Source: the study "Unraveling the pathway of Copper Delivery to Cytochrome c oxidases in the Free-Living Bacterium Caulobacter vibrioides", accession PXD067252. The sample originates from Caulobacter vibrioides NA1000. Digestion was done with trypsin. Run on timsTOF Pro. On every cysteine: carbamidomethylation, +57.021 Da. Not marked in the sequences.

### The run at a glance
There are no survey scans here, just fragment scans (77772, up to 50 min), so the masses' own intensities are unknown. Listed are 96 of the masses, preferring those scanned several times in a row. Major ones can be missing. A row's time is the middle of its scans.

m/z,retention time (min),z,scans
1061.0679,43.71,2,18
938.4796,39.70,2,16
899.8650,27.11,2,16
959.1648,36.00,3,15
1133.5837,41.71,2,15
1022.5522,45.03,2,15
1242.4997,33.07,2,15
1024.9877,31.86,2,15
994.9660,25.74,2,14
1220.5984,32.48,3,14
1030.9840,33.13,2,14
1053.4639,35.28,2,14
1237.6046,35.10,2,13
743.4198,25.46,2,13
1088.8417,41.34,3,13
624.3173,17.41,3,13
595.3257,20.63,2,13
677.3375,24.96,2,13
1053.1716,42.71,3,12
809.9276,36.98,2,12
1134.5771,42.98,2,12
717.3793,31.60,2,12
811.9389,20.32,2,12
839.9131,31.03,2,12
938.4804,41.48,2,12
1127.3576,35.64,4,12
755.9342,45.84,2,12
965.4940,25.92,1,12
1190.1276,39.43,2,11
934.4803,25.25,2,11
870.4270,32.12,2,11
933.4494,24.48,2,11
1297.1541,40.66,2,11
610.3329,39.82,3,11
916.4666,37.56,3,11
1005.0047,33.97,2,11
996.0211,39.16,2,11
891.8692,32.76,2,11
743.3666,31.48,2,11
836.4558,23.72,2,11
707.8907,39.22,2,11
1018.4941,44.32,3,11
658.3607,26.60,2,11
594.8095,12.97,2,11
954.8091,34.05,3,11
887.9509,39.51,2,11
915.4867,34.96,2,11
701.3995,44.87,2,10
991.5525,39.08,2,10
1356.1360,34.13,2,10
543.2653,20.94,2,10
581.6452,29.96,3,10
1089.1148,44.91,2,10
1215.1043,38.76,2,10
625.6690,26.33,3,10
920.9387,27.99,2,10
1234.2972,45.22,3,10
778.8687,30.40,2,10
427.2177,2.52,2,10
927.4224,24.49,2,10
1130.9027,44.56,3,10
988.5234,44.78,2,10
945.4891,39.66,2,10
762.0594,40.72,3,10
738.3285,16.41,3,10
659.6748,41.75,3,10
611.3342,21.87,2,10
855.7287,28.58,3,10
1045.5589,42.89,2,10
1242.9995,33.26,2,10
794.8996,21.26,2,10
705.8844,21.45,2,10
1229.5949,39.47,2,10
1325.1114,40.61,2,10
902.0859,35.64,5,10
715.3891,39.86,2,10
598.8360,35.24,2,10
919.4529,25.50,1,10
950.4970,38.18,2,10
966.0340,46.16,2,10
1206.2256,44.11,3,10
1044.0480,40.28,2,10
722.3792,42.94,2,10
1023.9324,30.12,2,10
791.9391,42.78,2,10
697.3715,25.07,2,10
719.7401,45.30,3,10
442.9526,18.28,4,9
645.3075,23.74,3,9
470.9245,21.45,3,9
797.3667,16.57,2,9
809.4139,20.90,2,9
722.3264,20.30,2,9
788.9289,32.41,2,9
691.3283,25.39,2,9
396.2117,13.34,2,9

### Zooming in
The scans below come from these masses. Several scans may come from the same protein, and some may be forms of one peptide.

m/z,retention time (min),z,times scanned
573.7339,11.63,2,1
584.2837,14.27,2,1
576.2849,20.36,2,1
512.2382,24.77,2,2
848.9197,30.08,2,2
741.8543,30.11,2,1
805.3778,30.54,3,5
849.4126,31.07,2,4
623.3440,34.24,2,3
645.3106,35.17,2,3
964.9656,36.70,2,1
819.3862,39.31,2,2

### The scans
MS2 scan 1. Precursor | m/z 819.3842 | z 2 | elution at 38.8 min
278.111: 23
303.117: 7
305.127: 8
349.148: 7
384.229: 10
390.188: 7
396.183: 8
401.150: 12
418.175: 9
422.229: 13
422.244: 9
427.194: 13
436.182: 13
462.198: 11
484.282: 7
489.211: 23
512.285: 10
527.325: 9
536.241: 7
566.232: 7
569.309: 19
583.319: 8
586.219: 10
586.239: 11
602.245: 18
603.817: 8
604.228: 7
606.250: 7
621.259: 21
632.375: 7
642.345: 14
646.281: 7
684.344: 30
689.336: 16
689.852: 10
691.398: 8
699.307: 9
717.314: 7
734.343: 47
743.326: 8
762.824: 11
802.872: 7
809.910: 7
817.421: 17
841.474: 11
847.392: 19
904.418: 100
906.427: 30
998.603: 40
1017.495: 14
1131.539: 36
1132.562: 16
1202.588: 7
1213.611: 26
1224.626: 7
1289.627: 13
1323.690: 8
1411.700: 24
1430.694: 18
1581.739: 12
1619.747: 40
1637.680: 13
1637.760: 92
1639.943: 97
Fragment ions: 422.244 = y4+, 569.309 = y5+ +F, 684.344 = y6+ +D, 847.392 = y7+ +Y, 904.418 = y8+ +G, 1017.495 = y9+ +I, 1131.539 = y10+ +N, 1202.588 = y11+ +A, 1289.627 = y12+ +S, 278.111 = b3+ +GYG, 349.148 = b4+ +A, 436.182 = b5+ +S, 621.259 = b7+ +AN, 734.343 = b8+ +I, 418.175 = b5-H2O+, 489.211 = b6-H2O+, 604.228 = b7-NH3+, 717.314 = b8-NH3+, 1637.760 = prec+
Ranked matches:
- GYGASANIGYDFGFAK (confident)

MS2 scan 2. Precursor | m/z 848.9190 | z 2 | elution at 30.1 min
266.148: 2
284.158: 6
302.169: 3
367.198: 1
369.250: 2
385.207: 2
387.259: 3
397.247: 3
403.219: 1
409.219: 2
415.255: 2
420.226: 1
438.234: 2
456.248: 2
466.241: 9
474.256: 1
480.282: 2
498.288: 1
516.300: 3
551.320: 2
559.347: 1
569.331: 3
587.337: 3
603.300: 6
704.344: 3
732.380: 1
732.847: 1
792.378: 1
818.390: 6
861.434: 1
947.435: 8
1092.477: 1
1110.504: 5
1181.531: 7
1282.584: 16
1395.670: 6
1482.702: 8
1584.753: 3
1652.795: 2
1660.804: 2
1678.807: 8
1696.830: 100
Fragment ions: 409.219 = y3+ +FSR, 466.241 = y4+ +G, 603.300 = y5+ +H, 704.344 = y6+ +T, 818.390 = y7+ +N, 947.435 = y8+ +E, 1110.504 = y9+ +Y, 1181.531 = y10+ +A, 1282.584 = y11+ +T, 1395.670 = y12+ +I, 1482.702 = y13+ +S, 792.378 = y14++ +T, 302.169 = b3+ +LTS, 415.255 = b4+ +I, 516.300 = b5+ +T, 587.337 = b6+ +A, 1092.477 = y9-H2O+, 732.847 = y13-H2O++, 284.158 = b3-H2O+, 397.247 = b4-H2O+, 498.288 = b5-H2O+, 569.331 = b6-H2O+, 732.380 = b7-H2O+, 861.434 = b8-H2O+, 387.259 = a4+, 559.347 = a6+, 1696.830 = prec+, 403.219 = TSIT internal
Ranked matches:
- LTSITAYENTHGFSR (confident)

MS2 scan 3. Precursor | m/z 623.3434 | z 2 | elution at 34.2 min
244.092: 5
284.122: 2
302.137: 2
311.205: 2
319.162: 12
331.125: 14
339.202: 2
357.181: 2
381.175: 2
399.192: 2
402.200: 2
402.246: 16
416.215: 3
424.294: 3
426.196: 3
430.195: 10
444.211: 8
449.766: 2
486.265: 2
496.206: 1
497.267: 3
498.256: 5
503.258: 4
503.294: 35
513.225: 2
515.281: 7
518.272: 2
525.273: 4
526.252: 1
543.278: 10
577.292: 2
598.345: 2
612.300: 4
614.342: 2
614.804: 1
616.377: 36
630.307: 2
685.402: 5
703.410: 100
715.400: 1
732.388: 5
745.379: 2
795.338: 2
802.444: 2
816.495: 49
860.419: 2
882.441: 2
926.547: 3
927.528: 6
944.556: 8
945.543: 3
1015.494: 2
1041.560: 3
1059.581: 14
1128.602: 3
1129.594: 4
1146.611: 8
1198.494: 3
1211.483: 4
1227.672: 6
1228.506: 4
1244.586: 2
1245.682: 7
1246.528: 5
Fragment ions: 402.246 = y4+, 503.294 = y5+ +T, 616.377 = y6+ +L, 703.410 = y7+ +S, 816.495 = y8+ +L, 944.556 = y9+ +Q, 1059.581 = y10+ +D, 1146.611 = y11+ +S, 302.137 = b3+ +VSD, 430.195 = b4+ +Q, 543.278 = b5+ +L, 630.307 = b6+ +S, 486.265 = y5-NH3+, 685.402 = y7-H2O+, 926.547 = y9-H2O+, 927.528 = y9-NH3+, 1041.560 = y10-H2O+, 1128.602 = y11-H2O+, 1129.594 = y11-NH3+, 284.122 = b3-H2O+, 525.273 = b5-H2O+, 526.252 = b5-NH3+, 612.300 = b6-H2O+, 402.200 = a4+, 515.281 = a5+, 614.342 = prec-H2O++, 1245.682 = prec+, 244.092 = DQ internal, 331.125 = SDQ internal, 444.211 = SDQL internal
Ranked matches:
- VSDQLSLTGGLR (confident)

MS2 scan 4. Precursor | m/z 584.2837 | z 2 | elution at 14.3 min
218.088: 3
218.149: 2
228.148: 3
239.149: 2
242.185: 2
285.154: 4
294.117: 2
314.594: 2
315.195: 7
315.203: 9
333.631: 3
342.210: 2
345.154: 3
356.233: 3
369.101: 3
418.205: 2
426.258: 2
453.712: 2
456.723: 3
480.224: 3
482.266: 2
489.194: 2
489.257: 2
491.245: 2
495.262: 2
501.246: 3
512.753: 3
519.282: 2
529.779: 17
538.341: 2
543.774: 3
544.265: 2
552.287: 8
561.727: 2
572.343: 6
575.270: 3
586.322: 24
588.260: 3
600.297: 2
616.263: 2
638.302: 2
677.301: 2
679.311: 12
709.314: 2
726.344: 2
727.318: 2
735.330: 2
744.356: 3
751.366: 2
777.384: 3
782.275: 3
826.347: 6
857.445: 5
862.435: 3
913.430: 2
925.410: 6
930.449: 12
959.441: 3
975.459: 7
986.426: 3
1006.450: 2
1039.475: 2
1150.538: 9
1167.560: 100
Fragment ions: 418.205 = y3+ +NER, 679.311 = y6+ +GGF, 826.347 = y7+ +M(ox), 925.410 = y8+ +V, 1039.475 = y9+ +N, 342.210 = b3+ +KNV, 489.257 = b4+ +M(ox), 975.459 = y9-CH4SO+, 482.266 = b5-CH4SO+, 575.270 = prec-H2O++
Ranked matches:
- KNVM(ox)GGFNER (fairly confident)

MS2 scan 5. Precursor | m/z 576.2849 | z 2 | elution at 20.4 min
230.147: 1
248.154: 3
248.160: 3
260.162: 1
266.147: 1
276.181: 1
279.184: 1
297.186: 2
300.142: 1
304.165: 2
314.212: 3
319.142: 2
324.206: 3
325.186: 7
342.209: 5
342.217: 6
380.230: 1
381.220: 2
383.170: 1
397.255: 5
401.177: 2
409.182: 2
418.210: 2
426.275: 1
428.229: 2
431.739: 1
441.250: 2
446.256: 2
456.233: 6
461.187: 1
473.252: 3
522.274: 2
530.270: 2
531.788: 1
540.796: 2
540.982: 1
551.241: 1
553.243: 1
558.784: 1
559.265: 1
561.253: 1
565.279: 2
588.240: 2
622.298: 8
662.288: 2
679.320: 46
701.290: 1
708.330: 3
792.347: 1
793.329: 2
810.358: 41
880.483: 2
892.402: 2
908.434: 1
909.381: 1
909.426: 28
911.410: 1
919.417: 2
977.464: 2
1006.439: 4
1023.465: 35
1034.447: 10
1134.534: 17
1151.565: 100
Against scan 4, the neutral mass is about 16.00 Da lighter. The peaks in common include that scan's b3+, y3+ and y6+. Shifted by that mass: scan 4's b4+ to 473.252, y7+ to 810.358, y8+ to 909.426, y9+ to 1023.465.
Fragment ions: 304.165 = y2+ +ER, 418.210 = y3+ +N, 565.279 = y4+ +F, 622.298 = y5+ +G, 679.320 = y6+ +G, 810.358 = y7+ +M, 909.426 = y8+ +V, 1023.465 = y9+ +N, 342.217 = b3+ +KNV, 473.252 = b4+ +M, 530.270 = b5+ +G, 977.464 = b9+, 401.177 = y3-NH3+, 662.288 = y6-NH3+, 792.347 = y7-H2O+, 793.329 = y7-NH3+, 892.402 = y8-NH3+, 1006.439 = y9-NH3+, 324.206 = b3-H2O+, 325.186 = b3-NH3+, 456.233 = b4-NH3+, 314.212 = a3+, 1151.565 = prec+, 319.142 = GFN internal
Ranked matches:
- KNVMGGFNER (confident)

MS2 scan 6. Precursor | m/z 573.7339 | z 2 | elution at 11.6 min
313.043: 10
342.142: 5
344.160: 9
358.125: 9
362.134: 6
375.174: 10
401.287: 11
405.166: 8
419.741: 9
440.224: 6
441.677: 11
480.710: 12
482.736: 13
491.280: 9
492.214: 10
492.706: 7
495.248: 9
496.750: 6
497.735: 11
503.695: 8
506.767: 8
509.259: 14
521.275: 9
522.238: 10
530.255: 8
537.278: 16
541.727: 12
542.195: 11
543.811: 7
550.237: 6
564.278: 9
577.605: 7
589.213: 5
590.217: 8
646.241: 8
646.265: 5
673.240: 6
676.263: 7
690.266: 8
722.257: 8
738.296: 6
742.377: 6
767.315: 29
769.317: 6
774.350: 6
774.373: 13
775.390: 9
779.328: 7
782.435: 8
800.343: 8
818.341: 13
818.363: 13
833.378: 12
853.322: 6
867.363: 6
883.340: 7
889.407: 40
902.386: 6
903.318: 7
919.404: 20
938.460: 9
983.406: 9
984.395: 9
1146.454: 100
Fragment ions: 537.278 = y4+, 767.315 = y6+ +DD, 441.677 = y7++ +D, 983.406 = y8+ +T, 738.296 = b6+, 853.322 = b7+ +D, 919.404 = y8-CH4SO+, 362.134 = b3-H2O+
Ranked matches:
- YTDDDKDM(ox)K (fairly confident)

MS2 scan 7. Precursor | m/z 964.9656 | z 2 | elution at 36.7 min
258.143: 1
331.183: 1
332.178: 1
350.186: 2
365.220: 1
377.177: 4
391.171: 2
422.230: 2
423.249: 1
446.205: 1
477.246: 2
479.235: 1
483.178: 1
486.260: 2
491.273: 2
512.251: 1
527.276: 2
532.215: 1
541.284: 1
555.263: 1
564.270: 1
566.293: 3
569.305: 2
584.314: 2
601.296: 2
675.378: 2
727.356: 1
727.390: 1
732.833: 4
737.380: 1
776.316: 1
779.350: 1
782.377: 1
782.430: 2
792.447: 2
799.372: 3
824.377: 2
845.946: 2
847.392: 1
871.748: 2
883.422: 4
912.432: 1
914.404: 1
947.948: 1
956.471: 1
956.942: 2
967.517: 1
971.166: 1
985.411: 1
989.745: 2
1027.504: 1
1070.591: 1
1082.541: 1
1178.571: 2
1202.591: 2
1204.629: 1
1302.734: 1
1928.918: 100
Relative to scan 1, the neutral mass is about 291.16 Da heavier. Shared peaks include that scan's y5+, y7+ and y11+. Moved by the same mass: scan 1's b7+ to 912.432 (b9+ here).
Fragment ions: 365.220 = y3+ +FAK, 569.305 = y5+ +FG, 847.392 = y7+ +YD, 1202.591 = y11+, 883.422 = y17++, 512.251 = b4+, 912.432 = b9+, 1082.541 = b11+ +IG, 331.183 = b3-H2O+, 1928.918 = prec+
Ranked matches:
- YKGYGASANIGYDFGFAK (fairly confident)

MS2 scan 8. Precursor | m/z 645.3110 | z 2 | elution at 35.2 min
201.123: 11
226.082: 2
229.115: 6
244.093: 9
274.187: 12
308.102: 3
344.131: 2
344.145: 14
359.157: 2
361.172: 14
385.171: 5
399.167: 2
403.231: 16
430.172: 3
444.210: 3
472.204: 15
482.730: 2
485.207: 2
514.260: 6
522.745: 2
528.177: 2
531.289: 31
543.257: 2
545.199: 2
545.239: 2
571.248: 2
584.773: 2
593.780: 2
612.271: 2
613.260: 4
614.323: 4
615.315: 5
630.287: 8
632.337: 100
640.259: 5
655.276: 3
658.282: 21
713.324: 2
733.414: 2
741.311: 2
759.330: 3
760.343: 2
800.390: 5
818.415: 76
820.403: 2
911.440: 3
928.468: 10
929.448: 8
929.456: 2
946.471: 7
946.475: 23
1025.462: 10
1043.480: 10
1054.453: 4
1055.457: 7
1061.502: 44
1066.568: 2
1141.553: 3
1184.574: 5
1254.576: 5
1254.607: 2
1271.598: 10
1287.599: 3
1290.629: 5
Fragment ions: 274.187 = y2+ +VR, 403.231 = y3+ +E, 531.289 = y4+ +Q, 632.337 = y5+ +T, 818.415 = y6+ +W, 946.475 = y7+ +Q, 1061.502 = y8+ +D, 344.145 = b3+ +DLD, 472.204 = b4+ +Q, 658.282 = b5+ +W, 759.330 = b6+ +T, 514.260 = y4-NH3+, 614.323 = y5-H2O+, 615.315 = y5-NH3+, 928.468 = y7-H2O+, 929.448 = y7-NH3+, 522.745 = y8-NH3++, 201.123 = a2+, 444.210 = a4+, 630.287 = a5+, 244.093 = DQ internal, 359.157 = TQE internal, 430.172 = DQW internal, 543.257 = LDQW internal, 545.239 = WTQE internal
Ranked matches:
- DLDQWTQEVR (confident)

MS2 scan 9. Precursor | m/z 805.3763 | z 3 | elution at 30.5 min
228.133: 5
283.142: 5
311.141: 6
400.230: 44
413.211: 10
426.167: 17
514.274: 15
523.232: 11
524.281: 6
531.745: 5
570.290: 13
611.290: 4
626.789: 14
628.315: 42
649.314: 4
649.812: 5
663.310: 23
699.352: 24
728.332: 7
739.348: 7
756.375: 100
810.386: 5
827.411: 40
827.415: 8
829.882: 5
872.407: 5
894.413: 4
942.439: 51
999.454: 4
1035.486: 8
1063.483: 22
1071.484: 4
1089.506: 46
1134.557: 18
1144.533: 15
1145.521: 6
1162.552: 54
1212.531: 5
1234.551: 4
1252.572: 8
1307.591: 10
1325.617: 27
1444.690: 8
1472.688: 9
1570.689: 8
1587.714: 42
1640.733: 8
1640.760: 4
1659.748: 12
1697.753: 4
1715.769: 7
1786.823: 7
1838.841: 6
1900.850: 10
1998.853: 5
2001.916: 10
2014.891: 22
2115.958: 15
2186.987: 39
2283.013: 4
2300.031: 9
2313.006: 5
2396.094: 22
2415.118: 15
Fragment ions: 400.230 = y3+ +PQR, 514.274 = y4+ +N, 628.315 = y5+ +N, 699.352 = y6+ +A, 756.375 = y7+ +G, 827.411 = y8+ +A, 942.439 = y9+ +D, 1089.506 = y10+ +F, 1252.572 = y11+ +Y, 626.789 = y11++, 1838.841 = y16+, 2001.916 = y17+ +Y, 2115.958 = y18+ +N, 2186.987 = y19+ +A, 228.133 = b2+ +LN, 413.211 = b4+ +AN, 1063.483 = b9+, 1162.552 = b10+ +V, 1325.617 = b11+ +Y, 663.310 = b11++, 1472.688 = b12+ +F, 1587.714 = b13+ +D, 829.882 = b14++ +A, 1715.769 = b15+ +G, 1786.823 = b16+ +A, 1900.850 = b17+ +N, 2014.891 = b18+ +N, 611.290 = y5-NH3+, 739.348 = y7-NH3+, 810.386 = y8-NH3+, 1234.551 = y11-H2O+, 2283.013 = y20-H2O+, 523.232 = b9-H2O++, 1144.533 = b10-H2O+, 1145.521 = b10-NH3+, 1307.591 = b11-H2O+, 728.332 = b12-NH3++, 1570.689 = b13-NH3+, 1640.733 = b14-H2O+, 1697.753 = b15-H2O+, 1035.486 = a9+, 1134.557 = a10+, 1444.690 = a12+, 283.142 = YF-CO internal, 311.141 = YF internal, 426.167 = YFD internal
Ranked matches:
- LNANYDRDTVYFDAGANNPQR (confident)

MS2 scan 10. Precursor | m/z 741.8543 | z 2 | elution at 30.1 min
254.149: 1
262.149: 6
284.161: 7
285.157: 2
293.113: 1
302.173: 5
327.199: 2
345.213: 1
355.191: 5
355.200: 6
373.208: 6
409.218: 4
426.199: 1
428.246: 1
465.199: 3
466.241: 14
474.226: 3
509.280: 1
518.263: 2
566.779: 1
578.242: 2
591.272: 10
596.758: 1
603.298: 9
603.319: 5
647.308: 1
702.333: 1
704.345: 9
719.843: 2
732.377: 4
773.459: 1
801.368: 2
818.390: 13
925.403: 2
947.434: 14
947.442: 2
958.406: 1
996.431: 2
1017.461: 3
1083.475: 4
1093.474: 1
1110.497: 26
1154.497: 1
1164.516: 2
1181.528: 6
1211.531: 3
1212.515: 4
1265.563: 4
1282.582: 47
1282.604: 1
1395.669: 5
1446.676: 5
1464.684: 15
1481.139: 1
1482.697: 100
Against scan 2, this peptide measures about 214.13 Da lighter. Recurring here: that scan's y5+, y6+, y7+, y8+, y9+, y10+, y11+ and y12+. Shifted by that mass: that scan's b5+ to 302.173 (b3+ here), b6+ to 373.208 (b4+ here).
Fragment ions: 262.149 = y2+ +SR, 409.218 = y3+ +F, 466.241 = y4+ +G, 603.298 = y5+ +H, 704.345 = y6+ +T, 818.390 = y7+ +N, 947.434 = y8+ +E, 474.226 = y8++, 1110.497 = y9+ +Y, 1181.528 = y10+ +A, 591.272 = y10++, 1282.582 = y11+ +T, 1395.669 = y12+ +I, 302.173 = b3+ +SIT, 373.208 = b4+ +A, 1017.461 = b9+, 801.368 = y7-NH3+, 1093.474 = y9-NH3+, 1164.516 = y10-NH3+, 1265.563 = y11-NH3+, 284.161 = b3-H2O+, 355.200 = b4-H2O+, 518.263 = b5-H2O+, 647.308 = b6-H2O+, 345.213 = a4+, 1482.697 = prec+, 293.113 = YE internal, 465.199 = TAYE internal
Ranked matches:
- SITAYENTHGFSR (confident)

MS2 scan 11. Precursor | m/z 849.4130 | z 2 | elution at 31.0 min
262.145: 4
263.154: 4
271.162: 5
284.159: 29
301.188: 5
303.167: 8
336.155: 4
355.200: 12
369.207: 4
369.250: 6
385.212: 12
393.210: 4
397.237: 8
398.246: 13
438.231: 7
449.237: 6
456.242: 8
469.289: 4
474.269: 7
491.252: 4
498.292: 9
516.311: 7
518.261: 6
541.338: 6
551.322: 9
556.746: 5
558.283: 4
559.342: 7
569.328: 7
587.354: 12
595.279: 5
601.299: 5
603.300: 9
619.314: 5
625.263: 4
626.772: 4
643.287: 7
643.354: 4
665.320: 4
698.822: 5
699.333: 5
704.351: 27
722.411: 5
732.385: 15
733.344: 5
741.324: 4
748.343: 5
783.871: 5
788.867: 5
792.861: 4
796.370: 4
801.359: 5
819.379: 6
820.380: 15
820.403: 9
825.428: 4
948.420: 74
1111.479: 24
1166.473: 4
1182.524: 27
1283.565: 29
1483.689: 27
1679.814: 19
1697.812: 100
Compared with scan 2, the neutral mass is about 0.99 Da heavier. Recurring here: scan 2's b5+, y5+ and y6+. Shifted by that mass: scan 2's y7+ to 819.379, y8+ to 948.420, y9+ to 1111.479, y10+ to 1182.524, y11+ to 1283.565.
Fragment ions: 603.300 = y5+, 704.351 = y6+ +T, 819.379 = y7+ +N(deam), 948.420 = y8+ +E, 1111.479 = y9+ +Y, 1182.524 = y10+ +A, 1283.565 = y11+ +T, 698.822 = y12++ +I, 1483.689 = y13+ +S, 792.861 = y14++ +T, 516.311 = b5+, 801.359 = y7-H2O+, 733.344 = y13-H2O++, 783.871 = y14-H2O++, 284.159 = b3-H2O+, 397.237 = b4-H2O+, 498.292 = b5-H2O+, 569.328 = b6-H2O+, 732.385 = b7-H2O+, 1697.812 = prec+, 336.155 = TAY internal
Ranked matches:
- LTSITAYEN(deam)THGFSR (confident)

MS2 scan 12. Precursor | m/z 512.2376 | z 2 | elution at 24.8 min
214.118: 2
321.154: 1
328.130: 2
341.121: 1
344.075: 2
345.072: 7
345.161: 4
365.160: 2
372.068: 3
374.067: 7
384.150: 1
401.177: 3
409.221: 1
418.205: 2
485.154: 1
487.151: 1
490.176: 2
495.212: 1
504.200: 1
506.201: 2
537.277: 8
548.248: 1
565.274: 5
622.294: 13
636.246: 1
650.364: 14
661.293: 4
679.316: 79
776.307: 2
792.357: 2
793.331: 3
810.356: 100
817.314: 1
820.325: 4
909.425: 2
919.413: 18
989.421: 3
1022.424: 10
Against scan 5, the neutral mass is about 128.09 Da lighter. Recurring here: scan 5's y3+, y4+, y5+, y6+, y7+ and y8+. Shifted by that mass: scan 5's b3+ to 214.118 (b2+ here), b4+ to 345.161 (b3+ here).
Fragment ions: 418.205 = y3+ +NER, 565.274 = y4+ +F, 622.294 = y5+ +G, 679.316 = y6+ +G, 810.356 = y7+ +M, 909.425 = y8+ +V, 214.118 = b2+ +NV, 345.161 = b3+ +M, 401.177 = y3-NH3+, 548.248 = y4-NH3+, 793.331 = y7-NH3+, 328.130 = b3-NH3+
Ranked matches:
- NVMGGFNER (confident)

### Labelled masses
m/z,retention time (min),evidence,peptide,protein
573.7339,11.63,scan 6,YTDDDKDM(ox)K,TonB-dependent receptor (A0A0H3C9P0)
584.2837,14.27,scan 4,KNVM(ox)GGFNER,TonB-dependent receptor (A0A0H3C9P0)
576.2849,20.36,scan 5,KNVMGGFNER,TonB-dependent receptor (A0A0H3C9P0)
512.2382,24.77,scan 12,NVMGGFNER,TonB-dependent receptor (A0A0H3C9P0)
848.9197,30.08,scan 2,LTSITAYENTHGFSR,TonB-dependent receptor (A0A0H3C9P0)
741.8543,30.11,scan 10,SITAYENTHGFSR,TonB-dependent receptor (A0A0H3C9P0)
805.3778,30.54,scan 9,LNANYDRDTVYFDAGANNPQR,TonB-dependent receptor (A0A0H3C9P0)
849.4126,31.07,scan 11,LTSITAYEN(deam)THGFSR,TonB-dependent receptor (A0A0H3C9P0)
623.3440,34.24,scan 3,VSDQLSLTGGLR,TonB-dependent receptor (A0A0H3C9P0)
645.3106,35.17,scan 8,DLDQWTQEVR,TonB-dependent receptor (A0A0H3C9P0)
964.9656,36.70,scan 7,YKGYGASANIGYDFGFAK,TonB-dependent receptor (A0A0H3C9P0)
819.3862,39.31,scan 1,GYGASANIGYDFGFAK,TonB-dependent receptor (A0A0H3C9P0)

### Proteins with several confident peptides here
- Scans 1, 2, 3, 4, 5, 6, 7, 8, 9, 10, 11 and 12: 10 peptides of TonB-dependent receptor (CCNA_02048, A0A0H3C9P0). These scans cover residues 226-235, 279-332, 358-367 and 420-440 of its 726 residues.